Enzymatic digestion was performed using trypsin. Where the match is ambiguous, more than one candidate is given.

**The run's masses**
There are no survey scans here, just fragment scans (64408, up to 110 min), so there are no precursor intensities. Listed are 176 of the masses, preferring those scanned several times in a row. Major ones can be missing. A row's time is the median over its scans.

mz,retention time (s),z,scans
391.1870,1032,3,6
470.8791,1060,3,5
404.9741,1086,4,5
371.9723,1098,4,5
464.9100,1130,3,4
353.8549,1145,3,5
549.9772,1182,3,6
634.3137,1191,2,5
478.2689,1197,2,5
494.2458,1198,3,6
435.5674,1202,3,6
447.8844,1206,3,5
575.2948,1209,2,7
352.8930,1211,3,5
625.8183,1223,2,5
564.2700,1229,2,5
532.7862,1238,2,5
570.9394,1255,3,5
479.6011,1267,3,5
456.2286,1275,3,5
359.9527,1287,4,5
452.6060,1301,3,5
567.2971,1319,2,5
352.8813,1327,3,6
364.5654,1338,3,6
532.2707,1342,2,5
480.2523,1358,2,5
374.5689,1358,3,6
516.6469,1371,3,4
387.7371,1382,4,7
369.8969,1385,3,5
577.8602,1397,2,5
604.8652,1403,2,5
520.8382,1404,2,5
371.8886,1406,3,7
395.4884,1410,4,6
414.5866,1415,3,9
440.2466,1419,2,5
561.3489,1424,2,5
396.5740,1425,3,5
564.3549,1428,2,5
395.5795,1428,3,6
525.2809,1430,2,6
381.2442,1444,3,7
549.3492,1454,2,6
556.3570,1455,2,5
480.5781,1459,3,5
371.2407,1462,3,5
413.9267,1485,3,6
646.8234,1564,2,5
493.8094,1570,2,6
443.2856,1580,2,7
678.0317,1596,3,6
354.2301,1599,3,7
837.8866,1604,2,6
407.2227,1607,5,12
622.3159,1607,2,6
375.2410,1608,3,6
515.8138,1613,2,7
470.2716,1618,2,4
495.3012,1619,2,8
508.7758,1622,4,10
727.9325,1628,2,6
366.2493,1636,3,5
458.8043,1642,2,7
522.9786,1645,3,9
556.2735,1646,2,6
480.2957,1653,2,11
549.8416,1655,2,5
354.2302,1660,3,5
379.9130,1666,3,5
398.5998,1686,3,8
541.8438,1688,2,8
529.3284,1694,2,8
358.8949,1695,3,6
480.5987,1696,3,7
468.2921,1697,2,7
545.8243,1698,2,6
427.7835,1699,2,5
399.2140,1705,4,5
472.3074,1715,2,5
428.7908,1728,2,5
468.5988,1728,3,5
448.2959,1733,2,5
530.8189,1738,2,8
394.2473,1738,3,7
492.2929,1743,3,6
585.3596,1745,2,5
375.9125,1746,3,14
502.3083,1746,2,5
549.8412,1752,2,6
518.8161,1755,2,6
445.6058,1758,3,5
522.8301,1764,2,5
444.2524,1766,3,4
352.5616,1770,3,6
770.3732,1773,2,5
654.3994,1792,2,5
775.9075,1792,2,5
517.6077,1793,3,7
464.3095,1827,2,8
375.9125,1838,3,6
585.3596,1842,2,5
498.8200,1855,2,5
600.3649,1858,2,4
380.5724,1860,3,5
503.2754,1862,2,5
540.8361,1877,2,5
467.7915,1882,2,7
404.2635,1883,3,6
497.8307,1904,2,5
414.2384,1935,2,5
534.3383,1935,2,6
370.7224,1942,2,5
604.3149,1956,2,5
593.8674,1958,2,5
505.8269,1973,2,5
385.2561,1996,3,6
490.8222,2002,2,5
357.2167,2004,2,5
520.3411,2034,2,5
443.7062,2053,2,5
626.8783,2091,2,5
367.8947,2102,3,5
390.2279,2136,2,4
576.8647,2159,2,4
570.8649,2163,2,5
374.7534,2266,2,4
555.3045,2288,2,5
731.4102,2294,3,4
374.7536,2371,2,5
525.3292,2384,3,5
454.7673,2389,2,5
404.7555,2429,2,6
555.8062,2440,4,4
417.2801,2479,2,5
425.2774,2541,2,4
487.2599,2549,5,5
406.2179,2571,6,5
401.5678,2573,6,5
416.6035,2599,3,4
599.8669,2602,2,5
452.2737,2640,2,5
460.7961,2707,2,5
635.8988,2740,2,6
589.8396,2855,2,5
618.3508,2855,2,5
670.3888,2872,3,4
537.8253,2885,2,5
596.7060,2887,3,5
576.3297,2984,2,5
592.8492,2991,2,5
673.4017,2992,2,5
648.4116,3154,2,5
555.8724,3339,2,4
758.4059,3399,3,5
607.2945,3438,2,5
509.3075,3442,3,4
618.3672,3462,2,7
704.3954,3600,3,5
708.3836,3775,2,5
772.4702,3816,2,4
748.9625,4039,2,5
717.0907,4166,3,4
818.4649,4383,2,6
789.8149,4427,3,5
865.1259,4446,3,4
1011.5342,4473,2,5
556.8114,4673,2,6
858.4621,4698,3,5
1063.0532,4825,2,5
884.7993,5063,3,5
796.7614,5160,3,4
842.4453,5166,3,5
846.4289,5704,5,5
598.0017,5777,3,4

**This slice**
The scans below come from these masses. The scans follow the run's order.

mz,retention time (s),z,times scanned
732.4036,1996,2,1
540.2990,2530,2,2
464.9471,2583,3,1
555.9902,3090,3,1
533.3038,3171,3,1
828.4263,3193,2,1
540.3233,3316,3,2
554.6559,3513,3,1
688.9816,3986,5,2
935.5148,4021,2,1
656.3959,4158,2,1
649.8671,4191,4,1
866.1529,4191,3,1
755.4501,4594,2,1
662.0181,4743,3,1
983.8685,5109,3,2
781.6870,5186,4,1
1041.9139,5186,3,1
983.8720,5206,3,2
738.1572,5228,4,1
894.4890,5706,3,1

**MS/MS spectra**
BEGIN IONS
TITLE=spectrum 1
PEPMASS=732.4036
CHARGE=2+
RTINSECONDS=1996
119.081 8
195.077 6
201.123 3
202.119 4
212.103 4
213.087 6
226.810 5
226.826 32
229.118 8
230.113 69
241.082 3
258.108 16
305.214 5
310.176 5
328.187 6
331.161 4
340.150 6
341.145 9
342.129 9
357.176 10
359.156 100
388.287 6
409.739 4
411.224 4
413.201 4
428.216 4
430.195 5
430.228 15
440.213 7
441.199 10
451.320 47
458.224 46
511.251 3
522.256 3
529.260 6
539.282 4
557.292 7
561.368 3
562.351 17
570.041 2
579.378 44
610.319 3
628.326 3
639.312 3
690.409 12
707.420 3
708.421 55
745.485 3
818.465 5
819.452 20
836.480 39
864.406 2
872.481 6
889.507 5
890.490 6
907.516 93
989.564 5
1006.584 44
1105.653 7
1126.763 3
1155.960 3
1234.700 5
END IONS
Putative peptide: TQEVVAQEQK[TMTpro]
Reliability: almost certain, 99%
Matched peaks:
- b_3, 359.16
- y_5, 907.52
- b_2, 230.11
- y_3, 708.42
- y_1, 451.32
- b_4, 458.22
- y_6, 1006.58
- y_2, 579.38
- y_4, 836.48
- y_4-NH3, 819.45
- y_2-NH3, 562.35
- internal-QE, 258.11
- a_4, 430.23
- y_3-H2O, 690.41
- b_4-NH3, 441.20
- internal-QEV, 357.18
- b_3-NH3, 342.13
- b_3-H2O, 341.15
- internal-EV, 229.12
- y_7, 1105.65
- b_5, 557.29
- b_4-H2O, 440.21
- y_5-NH3, 890.49
- internal-EVV, 328.19
- b_2-NH3, 213.09
- y_4-H2O, 818.47
- y_5-H2O, 889.51
- y_8, 1234.70
- cleaved tag, 305.21
- internal-EVV-H2O, 310.18
- y_6-NH3, 989.56
- b_2-H2O, 212.10
- b_5-H2O, 539.28
- a_3, 331.16
- internal-VAQE, 428.22
- a_2, 202.12
- internal-EV-CO, 201.12
- y_2-H2O, 561.37
- b_6-H2O, 610.32
- b_6, 628.33

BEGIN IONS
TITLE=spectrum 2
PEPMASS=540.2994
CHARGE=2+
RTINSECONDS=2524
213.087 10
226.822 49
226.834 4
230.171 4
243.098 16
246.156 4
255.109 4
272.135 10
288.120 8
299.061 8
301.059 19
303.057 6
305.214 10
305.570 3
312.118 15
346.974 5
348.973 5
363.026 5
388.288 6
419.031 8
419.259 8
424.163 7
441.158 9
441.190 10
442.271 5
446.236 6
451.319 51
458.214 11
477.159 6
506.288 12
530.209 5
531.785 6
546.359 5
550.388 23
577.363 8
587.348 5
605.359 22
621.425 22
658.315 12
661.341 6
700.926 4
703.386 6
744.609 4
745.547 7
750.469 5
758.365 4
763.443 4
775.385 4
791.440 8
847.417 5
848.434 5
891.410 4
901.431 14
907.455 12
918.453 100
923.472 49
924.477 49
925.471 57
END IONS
Putative peptide: no reliable match

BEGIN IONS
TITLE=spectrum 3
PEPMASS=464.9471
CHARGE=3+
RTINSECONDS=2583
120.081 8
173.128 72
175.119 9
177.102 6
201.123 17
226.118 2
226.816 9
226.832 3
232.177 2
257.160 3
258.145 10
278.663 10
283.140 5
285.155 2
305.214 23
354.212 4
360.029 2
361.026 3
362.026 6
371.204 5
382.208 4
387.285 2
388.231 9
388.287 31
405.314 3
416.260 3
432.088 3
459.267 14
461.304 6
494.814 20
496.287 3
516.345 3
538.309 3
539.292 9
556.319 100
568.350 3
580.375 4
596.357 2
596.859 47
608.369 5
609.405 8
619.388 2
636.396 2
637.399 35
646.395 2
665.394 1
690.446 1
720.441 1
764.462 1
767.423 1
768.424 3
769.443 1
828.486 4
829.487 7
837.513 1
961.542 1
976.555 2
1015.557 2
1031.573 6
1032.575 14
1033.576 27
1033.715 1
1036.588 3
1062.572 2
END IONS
Putative peptide: TVGFK[TMTpro]PAGGVR
Reliability: almost certain, 99%
Matched peaks:
- y_6, 556.32
- a_2, 173.13
- y_9^2, 596.86
- internal-GFK[TMTpro], 637.40
- cleaved tag, 305.21
- y_7^2, 494.81
- b_2, 201.12
- y_5, 459.27
- y_6^2, 278.66
- b_3, 258.15
- y_1, 175.12
- y_4, 388.23
- y_6-NH3, 539.29
- immonium F, 120.08
- internal-PAGG, 283.14
- y_4-NH3, 371.20
- internal-PAGGV, 382.21
- internal-FK[TMTpro], 580.38
- y_8^2, 568.35
- y_2-NH3, 257.16
- internal-AGGV, 285.16
- internal-PAG, 226.12
- y_10^2, 646.40
- b_5, 837.51

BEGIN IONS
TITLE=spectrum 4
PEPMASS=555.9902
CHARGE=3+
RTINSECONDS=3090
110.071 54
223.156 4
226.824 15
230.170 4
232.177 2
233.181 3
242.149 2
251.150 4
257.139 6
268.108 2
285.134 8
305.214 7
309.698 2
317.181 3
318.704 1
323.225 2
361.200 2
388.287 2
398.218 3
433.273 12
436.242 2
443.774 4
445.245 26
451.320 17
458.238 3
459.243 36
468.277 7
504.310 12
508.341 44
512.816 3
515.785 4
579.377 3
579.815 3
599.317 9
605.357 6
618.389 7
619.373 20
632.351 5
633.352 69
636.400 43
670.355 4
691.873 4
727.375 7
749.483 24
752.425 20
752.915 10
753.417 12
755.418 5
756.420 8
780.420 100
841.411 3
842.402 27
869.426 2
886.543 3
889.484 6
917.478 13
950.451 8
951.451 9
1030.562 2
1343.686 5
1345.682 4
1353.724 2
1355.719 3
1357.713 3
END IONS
Putative peptide: [TMTpro]-QAEFHIQGK[TMTpro]
Reliability: almost certain, 99%
Matched peaks:
- b_4, 780.42
- b_3, 633.35
- immonium H, 110.07
- y_2, 508.34
- y_3, 636.40
- b_5^2, 459.24
- y_4, 749.48
- y_3-NH3, 619.37
- a_4, 752.43
- y_1, 451.32
- b_5, 917.48
- b_1, 433.27
- b_2, 504.31
- b_8-H2O^2, 599.32
- internal-FH, 285.13
- cleaved tag, 305.21
- y_3-H2O, 618.39
- a_5, 889.48
- a_3, 605.36
- internal-FH-CO, 257.14
- b_6^2, 515.79
- internal-HI, 251.15
- y_5^2, 443.77
- internal-HI-CO, 223.16
- b_7^2, 579.82
- y_5, 886.54
- internal-FHI, 398.22
- b_6, 1030.56
- internal-IQ, 242.15
- y_3^2, 318.70

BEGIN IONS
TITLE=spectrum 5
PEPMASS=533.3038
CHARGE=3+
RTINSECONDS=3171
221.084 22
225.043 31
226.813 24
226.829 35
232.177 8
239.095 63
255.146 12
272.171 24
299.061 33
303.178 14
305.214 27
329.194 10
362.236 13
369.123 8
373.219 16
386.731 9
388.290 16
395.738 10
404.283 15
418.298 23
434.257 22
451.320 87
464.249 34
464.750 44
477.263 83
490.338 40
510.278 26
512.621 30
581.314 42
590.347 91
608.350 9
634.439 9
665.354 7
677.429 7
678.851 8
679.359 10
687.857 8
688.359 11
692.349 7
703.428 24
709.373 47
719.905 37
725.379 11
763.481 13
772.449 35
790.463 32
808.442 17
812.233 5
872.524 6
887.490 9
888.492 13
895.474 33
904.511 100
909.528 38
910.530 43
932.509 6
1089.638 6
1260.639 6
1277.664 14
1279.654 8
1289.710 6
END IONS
Putative peptide: [TMTpro]-GDLLSVQAHTPR
Reliability: almost certain, 99%
Matched peaks:
- b_3, 590.35
- b_2, 477.26
- y_6, 709.37
- y_5, 581.31
- b_5-H2O, 772.45
- y_8, 895.47
- b_5, 790.46
- cleaved tag, 305.21
- y_4, 510.28
- b_4, 703.43
- y_2, 272.17
- y_7, 808.44
- y_3, 373.22
- b_1, 362.24
- y_2-NH3, 255.15
- y_6-NH3, 692.35

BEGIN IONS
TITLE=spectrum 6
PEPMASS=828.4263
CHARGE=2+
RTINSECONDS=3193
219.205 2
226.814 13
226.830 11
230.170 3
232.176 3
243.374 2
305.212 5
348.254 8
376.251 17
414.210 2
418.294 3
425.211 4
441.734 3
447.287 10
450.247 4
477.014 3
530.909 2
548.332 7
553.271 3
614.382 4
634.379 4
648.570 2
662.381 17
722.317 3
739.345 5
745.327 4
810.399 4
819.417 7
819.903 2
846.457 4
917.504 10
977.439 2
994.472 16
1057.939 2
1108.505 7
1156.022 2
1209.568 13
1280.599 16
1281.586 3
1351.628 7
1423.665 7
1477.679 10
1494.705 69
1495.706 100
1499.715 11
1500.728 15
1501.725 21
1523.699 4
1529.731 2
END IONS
Putative peptide: [TMTpro]-AATNPSAWQSYR
Reliability: almost certain, 99%
Matched peaks:
- b_1, 376.25
- b_4, 662.38
- y_11, 1280.60
- y_8, 994.47
- y_10, 1209.57
- b_2, 447.29
- b_7, 917.50
- a_1, 348.25
- y_9, 1108.51
- b_3, 548.33
- parent-H2O^2, 819.42
- y_5, 739.35
- cleaved tag, 305.21
- a_4, 634.38
- b_6, 846.46
- y_3, 425.21
- y_6, 810.40
- y_4, 553.27
- y_5-NH3, 722.32
- parent-NH3^2, 819.90
- y_8-NH3, 977.44

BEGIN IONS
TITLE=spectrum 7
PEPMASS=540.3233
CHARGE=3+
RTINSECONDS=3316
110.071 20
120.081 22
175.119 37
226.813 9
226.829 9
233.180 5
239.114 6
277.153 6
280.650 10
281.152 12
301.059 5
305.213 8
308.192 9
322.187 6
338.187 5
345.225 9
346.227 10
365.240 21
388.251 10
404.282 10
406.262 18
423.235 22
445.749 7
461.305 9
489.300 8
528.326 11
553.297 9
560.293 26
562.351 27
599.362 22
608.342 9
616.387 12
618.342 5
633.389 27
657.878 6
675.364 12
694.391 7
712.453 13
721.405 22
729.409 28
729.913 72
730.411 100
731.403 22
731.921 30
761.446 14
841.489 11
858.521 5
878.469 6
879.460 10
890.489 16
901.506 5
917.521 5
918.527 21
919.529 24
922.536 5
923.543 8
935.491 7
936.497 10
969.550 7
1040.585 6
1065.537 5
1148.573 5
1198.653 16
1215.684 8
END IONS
Putative peptide: [TMTpro]-VGTAQELATLRR
Reliability: almost certain, 99%
Matched peaks:
- y_1, 175.12
- b_4, 633.39
- b_3, 562.35
- y_5-NH3, 599.36
- y_6^2, 365.24
- b_6, 890.49
- y_11-NH3, 1198.65
- b_5, 761.45
- y_5, 616.39
- y_7-NH3, 841.49
- y_4-NH3, 528.33
- b_1, 404.28
- b_2, 461.31
- y_11^2, 608.34
- y_11, 1215.68
- cleaved tag, 305.21
- y_8-NH3, 969.55
- y_9-NH3, 1040.59
- y_7, 858.52

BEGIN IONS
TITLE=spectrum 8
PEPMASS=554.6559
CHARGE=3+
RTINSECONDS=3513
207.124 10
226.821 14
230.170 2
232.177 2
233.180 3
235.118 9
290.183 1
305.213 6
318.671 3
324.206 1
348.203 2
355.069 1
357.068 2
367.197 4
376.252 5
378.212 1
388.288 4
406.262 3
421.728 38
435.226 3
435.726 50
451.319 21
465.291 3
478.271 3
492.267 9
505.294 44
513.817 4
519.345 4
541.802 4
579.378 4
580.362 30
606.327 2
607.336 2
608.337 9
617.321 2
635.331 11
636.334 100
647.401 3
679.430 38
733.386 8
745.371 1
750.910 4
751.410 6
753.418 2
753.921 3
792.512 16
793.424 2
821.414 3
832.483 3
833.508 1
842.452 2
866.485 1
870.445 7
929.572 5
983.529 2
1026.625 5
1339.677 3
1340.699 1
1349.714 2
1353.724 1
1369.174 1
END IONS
Putative peptide: [TMTpro]-AEMPHLVEK[TMTpro]
Reliability: almost certain, 99%
Matched peaks:
- b_3, 636.33
- b_5^2, 435.73
- b_2, 505.29
- y_3, 679.43
- y_2, 580.36
- y_1, 451.32
- y_4, 792.51
- internal-PH-CO, 207.12
- internal-PH, 235.12
- a_3, 608.34
- b_6^2, 492.27
- b_4, 733.39
- b_5, 870.45
- cleaved tag, 305.21
- y_6, 1026.63
- b_1, 376.25
- y_5, 929.57
- b_7^2, 541.80
- y_6^2, 513.82
- y_5^2, 465.29
- a_5, 842.45
- b_8^2, 606.33
- b_6, 983.53
- internal-PHL, 348.20

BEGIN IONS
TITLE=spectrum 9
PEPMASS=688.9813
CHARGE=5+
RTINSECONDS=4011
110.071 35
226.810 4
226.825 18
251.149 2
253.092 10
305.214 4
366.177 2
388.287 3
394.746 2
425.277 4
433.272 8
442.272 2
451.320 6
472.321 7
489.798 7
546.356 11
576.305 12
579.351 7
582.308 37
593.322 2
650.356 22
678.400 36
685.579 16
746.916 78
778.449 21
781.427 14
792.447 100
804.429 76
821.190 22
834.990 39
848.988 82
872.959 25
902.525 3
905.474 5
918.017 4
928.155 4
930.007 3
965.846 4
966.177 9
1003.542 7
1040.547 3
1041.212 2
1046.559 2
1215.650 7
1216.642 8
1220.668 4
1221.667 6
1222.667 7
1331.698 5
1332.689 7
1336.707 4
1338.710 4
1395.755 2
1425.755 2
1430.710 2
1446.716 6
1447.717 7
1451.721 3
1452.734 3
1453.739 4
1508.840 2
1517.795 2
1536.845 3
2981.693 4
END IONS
Putative peptide: [TMTpro]-QILENVRPTPMIHN[Deamidated]GLTNEEK[TMTpro]IER
Reliability: highly likely, 95%
Matched peaks:
- b_11^2, 792.45
- b_12^2, 848.99
- y_10^2, 746.92
- y_11^2, 804.43
- y_12^3, 582.31
- b_9^2, 678.40
- immonium H, 110.07
- y_12^2, 872.96
- b_14^3, 650.36
- parent-NH3^5, 685.58
- b_2, 546.36
- internal-HN[Deamidated], 253.09
- y_22^3 M+1, 966.18
- b_1, 433.27
- b_7^2, 579.35
- b_15^2, 1003.54
- y_7 M+1, 1222.67
- y_5^2, 489.80
- y_7, 1221.67
- y_22^3, 965.85
- y_4^2, 425.28
- cleaved tag, 305.21
- y_21^3, 928.16
- b_5, 902.53
- internal-IHN[Deamidated], 366.18
- internal-IH, 251.15

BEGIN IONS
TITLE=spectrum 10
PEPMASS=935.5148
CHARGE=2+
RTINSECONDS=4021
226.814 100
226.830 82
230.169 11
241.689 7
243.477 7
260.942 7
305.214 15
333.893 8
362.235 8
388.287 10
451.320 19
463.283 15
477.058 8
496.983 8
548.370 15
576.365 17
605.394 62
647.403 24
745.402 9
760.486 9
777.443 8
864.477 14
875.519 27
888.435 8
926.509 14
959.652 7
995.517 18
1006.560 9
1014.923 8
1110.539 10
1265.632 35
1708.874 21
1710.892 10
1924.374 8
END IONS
Putative peptide: [TMTpro]-GTLALDMSGDGPK[TMTpro]
Reliability: almost certain, 99%
Matched peaks:
- y_3, 605.39
- b_10, 1265.63
- b_6, 875.52
- b_4, 647.40
- y_1, 451.32
- y_7, 995.52
- b_3, 576.37
- y_2, 548.37
- b_2, 463.28
- cleaved tag, 305.21
- y_6, 864.48
- parent-H2O^2, 926.51
- y_8, 1110.54
- b_7, 1006.56
- b_5, 760.49
- y_5, 777.44
- b_1, 362.24

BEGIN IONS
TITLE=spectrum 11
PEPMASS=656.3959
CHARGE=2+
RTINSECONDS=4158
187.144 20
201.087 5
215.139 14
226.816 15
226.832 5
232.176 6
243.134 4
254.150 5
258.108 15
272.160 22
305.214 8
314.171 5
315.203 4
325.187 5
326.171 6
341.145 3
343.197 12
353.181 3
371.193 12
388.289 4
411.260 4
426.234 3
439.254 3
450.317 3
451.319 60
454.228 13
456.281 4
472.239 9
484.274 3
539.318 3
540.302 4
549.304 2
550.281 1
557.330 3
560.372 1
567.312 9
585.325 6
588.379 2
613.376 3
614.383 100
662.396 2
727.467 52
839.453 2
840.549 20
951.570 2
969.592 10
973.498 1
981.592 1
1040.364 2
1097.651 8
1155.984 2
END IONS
Putative peptide: TLGAELLYK[TMTpro]
Reliability: almost certain, 99%
Matched peaks:
- y_2, 614.38
- y_1, 451.32
- y_3, 727.47
- b_3, 272.16
- a_2, 187.14
- y_4, 840.55
- internal-GAE, 258.11
- b_2, 215.14
- b_5-H2O, 454.23
- b_4, 343.20
- internal-LGAE, 371.19
- y_5, 969.59
- b_6-H2O, 567.31
- b_5, 472.24
- y_7, 1097.65
- cleaved tag, 305.21
- b_6, 585.33
- b_4-H2O, 325.19
- b_3-H2O, 254.15
- internal-AE, 201.09
- internal-AEL, 314.17
- internal-EL, 243.13
- a_4, 315.20
- a_6, 557.33

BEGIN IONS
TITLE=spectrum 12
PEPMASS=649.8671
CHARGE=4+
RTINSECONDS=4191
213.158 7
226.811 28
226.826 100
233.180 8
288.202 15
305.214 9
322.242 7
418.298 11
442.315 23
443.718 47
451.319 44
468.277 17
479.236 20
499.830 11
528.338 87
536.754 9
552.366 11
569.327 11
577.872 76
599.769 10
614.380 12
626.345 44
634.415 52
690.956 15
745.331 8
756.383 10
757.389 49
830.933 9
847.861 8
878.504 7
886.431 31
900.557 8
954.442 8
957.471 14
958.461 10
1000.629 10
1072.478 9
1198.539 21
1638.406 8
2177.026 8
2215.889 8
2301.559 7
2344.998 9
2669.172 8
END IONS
Putative peptide: [TMTpro]-YTGMEADGSLLVGDK[TMTpro]K[TMTpro]
Reliability: almost certain, 99%
Matched peaks:
- y_4^2, 528.34
- y_5^2, 577.87
- y_6^2, 634.42
- b_4, 757.39
- b_3, 626.35
- y_1, 451.32
- b_5, 886.43
- y_2^2, 442.32
- b_9-H2O, 1198.54
- b_1, 468.28
- y_7^2, 690.96
- b_6, 957.47
- y_3^2, 499.83
- b_2, 569.33
- cleaved tag, 305.21
- internal-LV, 213.16

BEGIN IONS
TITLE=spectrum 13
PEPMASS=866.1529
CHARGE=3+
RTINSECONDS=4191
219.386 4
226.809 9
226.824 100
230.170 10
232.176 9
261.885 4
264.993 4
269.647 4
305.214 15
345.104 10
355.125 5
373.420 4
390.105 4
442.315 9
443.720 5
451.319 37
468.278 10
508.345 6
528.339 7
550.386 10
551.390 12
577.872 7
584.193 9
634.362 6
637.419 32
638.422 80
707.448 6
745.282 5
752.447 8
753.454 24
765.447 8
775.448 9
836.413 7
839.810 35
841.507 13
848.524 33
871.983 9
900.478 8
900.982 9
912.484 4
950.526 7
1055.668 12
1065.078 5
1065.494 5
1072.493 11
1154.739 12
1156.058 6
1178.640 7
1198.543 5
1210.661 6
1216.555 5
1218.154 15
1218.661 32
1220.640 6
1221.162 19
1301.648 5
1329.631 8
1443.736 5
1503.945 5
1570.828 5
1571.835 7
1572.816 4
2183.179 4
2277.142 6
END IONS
The same neutral mass as scan 12, at another charge and at about the same time. The peaks in common include that scan's b_1, y_1, y_2^2, y_4^2 and y_5^2.
Putative peptide: [TMTpro]-YTGMEADGSLLVGDK[TMTpro]K[TMTpro]
Reliability: almost certain, 99%
Matched peaks:
- y_1, 451.32
- cleaved tag, 305.21
- y_4, 1055.67
- y_5, 1154.74
- b_7, 1072.49
- b_1, 468.28
- y_2^2, 442.32
- b_10, 1329.63
- y_4^2, 528.34
- y_5^2, 577.87
- b_9-H2O, 1198.54
- b_9, 1216.56

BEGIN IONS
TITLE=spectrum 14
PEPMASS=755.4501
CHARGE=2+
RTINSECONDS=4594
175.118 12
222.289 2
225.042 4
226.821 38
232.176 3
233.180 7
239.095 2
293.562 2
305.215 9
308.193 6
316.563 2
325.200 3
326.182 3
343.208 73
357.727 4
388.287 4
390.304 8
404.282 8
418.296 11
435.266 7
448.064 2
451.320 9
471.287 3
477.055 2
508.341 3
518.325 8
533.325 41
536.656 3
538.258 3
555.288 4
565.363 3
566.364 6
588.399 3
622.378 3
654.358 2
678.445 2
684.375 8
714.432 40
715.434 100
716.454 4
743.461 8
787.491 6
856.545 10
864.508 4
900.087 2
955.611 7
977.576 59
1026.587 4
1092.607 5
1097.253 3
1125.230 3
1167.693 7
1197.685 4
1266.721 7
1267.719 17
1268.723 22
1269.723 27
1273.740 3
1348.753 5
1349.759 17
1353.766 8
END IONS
Putative peptide: [TMTpro]-IDPILVPDPAR
Reliability: almost certain, 99%
Matched peaks:
- y_3, 343.21
- y_9, 977.58
- b_2, 533.33
- y_1, 175.12
- b_1, 418.30
- b_5, 856.55
- cleaved tag, 305.22
- a_1, 390.30
- b_4, 743.46
- b_8, 1167.69
- b_6, 955.61
- y_10, 1092.61
- y_5, 555.29
- y_3-NH3, 326.18
- y_5-NH3, 538.26
- y_3-H2O, 325.20
- y_6, 654.36

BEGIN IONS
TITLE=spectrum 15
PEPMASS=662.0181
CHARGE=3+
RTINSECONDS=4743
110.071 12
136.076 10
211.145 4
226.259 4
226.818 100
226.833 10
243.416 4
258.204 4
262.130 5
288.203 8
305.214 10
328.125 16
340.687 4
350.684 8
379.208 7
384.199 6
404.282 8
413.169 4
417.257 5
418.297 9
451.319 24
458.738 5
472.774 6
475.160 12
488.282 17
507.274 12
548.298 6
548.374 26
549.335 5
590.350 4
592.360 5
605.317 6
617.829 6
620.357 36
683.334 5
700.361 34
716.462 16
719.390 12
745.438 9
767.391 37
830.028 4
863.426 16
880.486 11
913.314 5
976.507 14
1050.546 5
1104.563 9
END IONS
Putative peptide: [TMTpro]-DSLM[Oxidation]LQLYPDAELR
Reliability: almost certain, 99%
Matched peaks:
- b_4, 767.39
- b_3, 620.36
- y_6, 700.36
- y_4, 488.28
- y_7, 863.43
- y_8, 976.51
- b_2, 507.27
- cleaved tag, 305.21
- immonium Y, 136.08
- y_9, 1104.56
- y_6^2, 350.68
- y_2, 288.20
- y_6-NH3, 683.33
- a_3, 592.36
- internal-PDAE, 413.17

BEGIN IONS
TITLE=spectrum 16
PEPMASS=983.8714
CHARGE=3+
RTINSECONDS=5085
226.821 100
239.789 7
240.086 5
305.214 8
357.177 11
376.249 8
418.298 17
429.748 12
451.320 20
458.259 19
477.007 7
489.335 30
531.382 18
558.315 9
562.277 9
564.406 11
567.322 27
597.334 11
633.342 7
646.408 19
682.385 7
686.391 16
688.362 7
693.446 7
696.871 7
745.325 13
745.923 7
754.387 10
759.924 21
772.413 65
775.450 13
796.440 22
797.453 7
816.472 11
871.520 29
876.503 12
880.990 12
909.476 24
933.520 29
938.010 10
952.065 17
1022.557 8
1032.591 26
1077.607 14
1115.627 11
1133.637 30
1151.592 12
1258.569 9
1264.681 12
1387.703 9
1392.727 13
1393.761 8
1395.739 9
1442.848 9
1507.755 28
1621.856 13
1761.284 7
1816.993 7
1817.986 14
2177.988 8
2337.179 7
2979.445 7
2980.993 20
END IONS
Putative peptide: [TMTpro]-LIDETGVTPVIN[Deamidated]QIELHPLMQQR
Reliability: about even, 40%
Matched peaks:
- y_6, 772.41
- b_8, 1133.64
- b_6, 933.52
- y_12, 1507.76
- b_7, 1032.59
- y_7, 909.48
- b_3, 646.41
- b_2, 531.38
- b_1, 418.30
- y_15 M+1, 1817.99
- y_11, 1392.73
- b_4, 775.45
- y_9, 1151.59
- b_5, 876.50
- y_10, 1264.68
- b_8-H2O, 1115.63
- internal-IN[Deamidated]Q, 357.18
- y_12^2, 754.39
- b_11, 1442.85
- y_4, 562.28
- y_8, 1022.56
- cleaved tag, 305.21
- y_11^2, 696.87
- y_11-NH3^2, 688.36
- y_15, 1816.99

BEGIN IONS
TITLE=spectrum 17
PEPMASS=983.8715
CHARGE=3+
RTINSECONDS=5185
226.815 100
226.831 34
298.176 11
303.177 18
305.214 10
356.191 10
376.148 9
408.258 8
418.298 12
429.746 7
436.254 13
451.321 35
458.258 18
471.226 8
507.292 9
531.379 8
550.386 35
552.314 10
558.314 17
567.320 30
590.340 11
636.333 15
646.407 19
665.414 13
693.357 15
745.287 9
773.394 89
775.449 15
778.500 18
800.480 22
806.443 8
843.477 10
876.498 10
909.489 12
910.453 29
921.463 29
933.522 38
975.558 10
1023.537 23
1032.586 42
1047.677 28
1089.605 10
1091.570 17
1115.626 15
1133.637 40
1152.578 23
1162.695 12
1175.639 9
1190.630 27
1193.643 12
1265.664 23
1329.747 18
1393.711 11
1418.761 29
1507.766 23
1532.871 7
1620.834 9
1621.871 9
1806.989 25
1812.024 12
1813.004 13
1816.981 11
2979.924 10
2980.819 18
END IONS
Putative peptide: [TMTpro]-LIDETGVTPVINQIELHPLMQ[Deamidated]QR
Reliability: highly likely, 90%
Matched peaks:
- y_6, 773.39
- b_7, 1032.59
- b_8, 1133.64
- b_6, 933.52
- y_7, 910.45
- y_9, 1152.58
- y_8, 1023.54
- y_10, 1265.66
- y_12, 1507.77
- b_3, 646.41
- y_2, 303.18
- b_10, 1329.75
- b_4, 775.45
- b_8-H2O, 1115.63
- b_1, 418.30
- internal-VTP, 298.18
- y_15, 1816.98
- y_11, 1393.71
- internal-INQ, 356.19
- cleaved tag, 305.21
- b_5, 876.50
- internal-PVINQ, 552.31
- y_13, 1620.83
- internal-PLMQ[Deamidated], 471.23
- b_2, 531.38

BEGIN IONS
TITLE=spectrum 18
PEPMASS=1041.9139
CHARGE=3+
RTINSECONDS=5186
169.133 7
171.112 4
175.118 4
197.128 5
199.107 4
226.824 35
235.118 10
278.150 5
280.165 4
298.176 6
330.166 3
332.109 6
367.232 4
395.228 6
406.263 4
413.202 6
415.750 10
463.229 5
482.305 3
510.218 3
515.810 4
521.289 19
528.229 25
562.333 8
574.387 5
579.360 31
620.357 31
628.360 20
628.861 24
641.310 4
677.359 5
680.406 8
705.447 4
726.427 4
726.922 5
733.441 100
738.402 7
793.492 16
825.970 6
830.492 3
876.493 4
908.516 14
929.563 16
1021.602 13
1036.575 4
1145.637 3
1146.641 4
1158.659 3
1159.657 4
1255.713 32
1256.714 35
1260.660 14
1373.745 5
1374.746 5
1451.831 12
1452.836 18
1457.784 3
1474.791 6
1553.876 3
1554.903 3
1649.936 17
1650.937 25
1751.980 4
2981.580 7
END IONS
Putative peptide: [TMTpro]-TDVLPVTDDLTPTPVPHLDLTPPPIR
Reliability: almost certain, 99%
Matched peaks:
- b_4, 733.44
- y_11 M+1, 1256.71
- y_11, 1255.71
- y_5, 579.36
- b_3, 620.36
- internal-PVTDD, 528.23
- y_15 M+1, 1650.94
- y_11^2 M+1, 628.86
- y_11^2, 628.36
- b_2, 521.29
- y_13 M+1, 1452.84
- y_15, 1649.94
- y_7, 793.49
- b_6, 929.56
- b_9, 1260.66
- y_8, 908.52
- y_9, 1021.60
- y_13, 1451.83
- internal-PH, 235.12
- y_5-NH3, 562.33
- y_6, 680.41
- internal-PV-CO, 169.13
- internal-PTPV, 395.23
- internal-TDD, 332.11
- internal-PVT, 298.18
- b_11, 1474.79
- internal-PVTD, 413.20
- y_13^2 M+1, 726.92
- b_10 M+1, 1374.75
- internal-PHLD, 463.23
- b_10, 1373.75
- internal-PV, 197.13
- internal-PHLDLT, 677.36
- b_1, 406.26
- internal-TP, 199.11
- b_8 M+1, 1146.64
- a_4, 705.45
- y_1, 175.12
- internal-PVTDDL, 641.31
- internal-PVT-H2O, 280.17
- internal-TP-CO, 171.11
- y_10 M+1, 1159.66
- y_13^2, 726.43
- y_10, 1158.66
- y_4, 482.31
- internal-DLT, 330.17
- b_8, 1145.64
- b_5, 830.49

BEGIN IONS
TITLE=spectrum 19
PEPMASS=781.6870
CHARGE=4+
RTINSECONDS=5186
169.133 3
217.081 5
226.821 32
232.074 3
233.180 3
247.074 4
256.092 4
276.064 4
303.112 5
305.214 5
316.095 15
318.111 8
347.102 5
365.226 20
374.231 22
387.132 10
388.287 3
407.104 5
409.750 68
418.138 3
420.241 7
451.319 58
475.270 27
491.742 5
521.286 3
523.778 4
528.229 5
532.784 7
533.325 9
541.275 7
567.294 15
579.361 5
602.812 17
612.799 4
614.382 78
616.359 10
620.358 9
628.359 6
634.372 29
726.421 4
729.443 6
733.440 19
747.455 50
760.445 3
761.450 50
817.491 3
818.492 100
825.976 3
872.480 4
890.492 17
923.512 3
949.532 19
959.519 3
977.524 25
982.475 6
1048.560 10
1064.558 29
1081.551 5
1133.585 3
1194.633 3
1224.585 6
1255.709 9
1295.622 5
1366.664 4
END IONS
Same neutral mass as scan 18, in a different charge state and at about the same time. Recurring here: that scan's b_2, b_3, b_4, y_5, y_11, y_11^2 and y_13^2.
Putative peptide: [TMTpro]-TDVLPVTDDLTPTPVPHLDLTPPPIR
Reliability: about even, 60%
Matched peaks:
- b_4, 733.44
- y_11, 1255.71
- b_3, 620.36
- y_11^2, 628.36
- y_5, 579.36
- cleaved tag, 305.21
- y_13^2, 726.42
- b_2, 521.29
Likely also present: [TMTpro]-DITLAMDC[Carbamidomethyl]AASEFYK[TMTpro] (3+), giving y_1 451.32, b_2 533.33, y_2 614.38, b_3 634.37, b_4 747.46, y_3 761.45, b_5 818.49, y_4 890.49, b_6 949.53, y_5 977.52, y_6 1048.56, b_7 1064.56, b_8 1224.59, b_9 1295.62, b_10 1366.66

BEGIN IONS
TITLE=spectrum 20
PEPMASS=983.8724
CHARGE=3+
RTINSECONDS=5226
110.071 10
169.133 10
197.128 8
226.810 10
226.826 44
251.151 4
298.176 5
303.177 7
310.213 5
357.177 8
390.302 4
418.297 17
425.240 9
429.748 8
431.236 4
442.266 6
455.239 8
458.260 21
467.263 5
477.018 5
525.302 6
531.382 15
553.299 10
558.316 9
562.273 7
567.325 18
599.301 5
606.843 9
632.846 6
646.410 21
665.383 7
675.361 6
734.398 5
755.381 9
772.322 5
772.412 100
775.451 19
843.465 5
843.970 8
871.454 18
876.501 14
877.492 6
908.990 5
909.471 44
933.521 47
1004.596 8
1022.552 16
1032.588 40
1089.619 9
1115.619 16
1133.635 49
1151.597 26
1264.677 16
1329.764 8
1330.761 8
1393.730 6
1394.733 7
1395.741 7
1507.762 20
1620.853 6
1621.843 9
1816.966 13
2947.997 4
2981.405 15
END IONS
The same precursor as scan 17. A modification may sit on another residue here, which would move the fragments between the two sites. Shared peaks include that scan's b_7, b_8, b_10, y_2, y_11, y_12, y_13 and y_15.
Putative peptide: [TMTpro]-LIDETGVTPVINQ[Deamidated]IELHPLMQQR
Reliability: highly likely, 95%
Matched peaks:
- y_6, 772.41
- b_8, 1133.64
- b_6, 933.52
- y_7, 909.47
- b_7, 1032.59
- y_9, 1151.60
- b_3, 646.41
- y_12, 1507.76
- b_4, 775.45
- b_1, 418.30
- y_10, 1264.68
- y_8, 1022.55
- b_8-H2O, 1115.62
- b_2, 531.38
- b_5, 876.50
- y_15, 1816.97
- internal-PVINQ[Deamidated], 553.30
- immonium H, 110.07
- internal-PV-CO, 169.13
- y_13 M+1, 1621.84
- y_6-NH3, 755.38
- b_10 M+1, 1330.76
- b_10, 1329.76
- internal-PV, 197.13
- a_7, 1004.60
- y_7^2, 455.24
- internal-INQ[Deamidated], 357.18
- y_11 M+2, 1395.74
- y_11 M+1, 1394.73
- y_4, 562.27
- y_2, 303.18
- y_5, 675.36
- y_13, 1620.85
- y_11, 1393.73
- y_10^2, 632.85
- internal-VTP, 298.18
- y_15^2, 908.99
- internal-PVI, 310.21
- y_3, 431.24
- internal-LH, 251.15
- a_1, 390.30

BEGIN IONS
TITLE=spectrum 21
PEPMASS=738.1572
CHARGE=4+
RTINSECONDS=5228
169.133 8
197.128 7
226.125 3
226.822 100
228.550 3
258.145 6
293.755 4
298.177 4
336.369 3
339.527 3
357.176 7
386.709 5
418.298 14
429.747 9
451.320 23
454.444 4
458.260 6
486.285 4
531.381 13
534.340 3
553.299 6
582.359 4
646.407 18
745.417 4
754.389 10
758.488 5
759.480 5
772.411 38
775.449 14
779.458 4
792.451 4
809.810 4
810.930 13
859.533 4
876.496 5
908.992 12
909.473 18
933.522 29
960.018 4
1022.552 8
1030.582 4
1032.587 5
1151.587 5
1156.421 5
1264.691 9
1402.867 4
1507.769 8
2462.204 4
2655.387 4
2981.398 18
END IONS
Same neutral mass as scan 20, in a different charge state and at about the same time. A modification may sit on another residue here, which would move the fragments between the two sites. Shared peaks include that scan's b_7, y_6, y_7, y_8, y_9, y_10, y_12 and y_15^2.
Putative peptide: [TMTpro]-LIDETGVTPVIN[Deamidated]QIELHPLMQQR
Reliability: about even, 55%
Alternatives: [TMTpro]-LIDETGVTPVINQ[Deamidated]IELHPLMQQR (about even, 40%)
Same sequence; the site is what is uncertain.
Matched peaks (first sequence):
- y_6, 772.41
- b_6, 933.52
- y_7, 909.47
- b_3, 646.41
- b_1, 418.30
- b_4, 775.45
- y_13^2, 810.93
- b_2, 531.38
- y_15^2, 908.99
- y_12^2, 754.39
- y_10, 1264.69
- internal-PV-CO, 169.13
- y_8, 1022.55
- y_12, 1507.77
- internal-IN[Deamidated]Q, 357.18
- internal-PV, 197.13
- internal-PVIN[Deamidated]Q, 553.30
- internal-TGV, 258.15
- b_5, 876.50
- y_9, 1151.59
- b_7, 1032.59
- y_6^2, 386.71
- internal-VTP, 298.18

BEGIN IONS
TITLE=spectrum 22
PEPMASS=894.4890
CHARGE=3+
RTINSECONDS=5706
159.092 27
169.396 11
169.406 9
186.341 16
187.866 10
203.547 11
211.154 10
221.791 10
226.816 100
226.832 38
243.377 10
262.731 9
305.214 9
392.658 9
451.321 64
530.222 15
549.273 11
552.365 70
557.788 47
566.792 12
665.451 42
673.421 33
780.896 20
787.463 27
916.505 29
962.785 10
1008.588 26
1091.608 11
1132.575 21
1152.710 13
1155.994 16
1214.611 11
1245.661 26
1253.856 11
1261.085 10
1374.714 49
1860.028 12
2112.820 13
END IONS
Putative peptide: [TMTpro]-TGPLNESELEWLDDILTK[TMTpro]
Reliability: almost certain, 99%
Matched peaks:
- y_2, 552.37
- y_1, 451.32
- b_10, 1374.71
- y_3, 665.45
- b_4, 673.42
- b_6, 916.51
- b_5, 787.46
- immonium W, 159.09
- y_6, 1008.59
- b_9, 1245.66
- b_8, 1132.58
- internal-WLDD, 530.22
- cleaved tag, 305.21

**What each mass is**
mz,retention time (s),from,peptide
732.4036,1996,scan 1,TQEVVAQEQK[TMTpro]
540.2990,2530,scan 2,unknown
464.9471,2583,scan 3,TVGFK[TMTpro]PAGGVR
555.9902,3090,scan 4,[TMTpro]-QAEFHIQGK[TMTpro]
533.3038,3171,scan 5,[TMTpro]-GDLLSVQAHTPR
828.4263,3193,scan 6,[TMTpro]-AATNPSAWQSYR
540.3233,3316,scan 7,[TMTpro]-VGTAQELATLRR
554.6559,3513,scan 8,[TMTpro]-AEMPHLVEK[TMTpro]
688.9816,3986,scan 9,[TMTpro]-QILENVRPTPMIHN[Deamidated]GLTNEEK[TMTpro]IER
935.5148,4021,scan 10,[TMTpro]-GTLALDMSGDGPK[TMTpro]
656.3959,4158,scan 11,TLGAELLYK[TMTpro]
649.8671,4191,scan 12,[TMTpro]-YTGMEADGSLLVGDK[TMTpro]K[TMTpro]
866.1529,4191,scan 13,[TMTpro]-YTGMEADGSLLVGDK[TMTpro]K[TMTpro]
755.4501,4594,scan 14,[TMTpro]-IDPILVPDPAR
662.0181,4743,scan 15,[TMTpro]-DSLM[Oxidation]LQLYPDAELR
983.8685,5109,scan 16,[TMTpro]-LIDETGVTPVIN[Deamidated]QIELHPLMQQR (only a guess)
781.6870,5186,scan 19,[TMTpro]-TDVLPVTDDLTPTPVPHLDLTPPPIR (uncertain)
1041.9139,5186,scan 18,[TMTpro]-TDVLPVTDDLTPTPVPHLDLTPPPIR
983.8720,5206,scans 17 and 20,[TMTpro]-LIDETGVTPVINQ[Deamidated]IELHPLMQQR
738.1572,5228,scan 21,[TMTpro]-LIDETGVTPVIN[Deamidated]QIELHPLMQQR (site uncertain)
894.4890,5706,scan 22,[TMTpro]-TGPLNESELEWLDDILTK[TMTpro]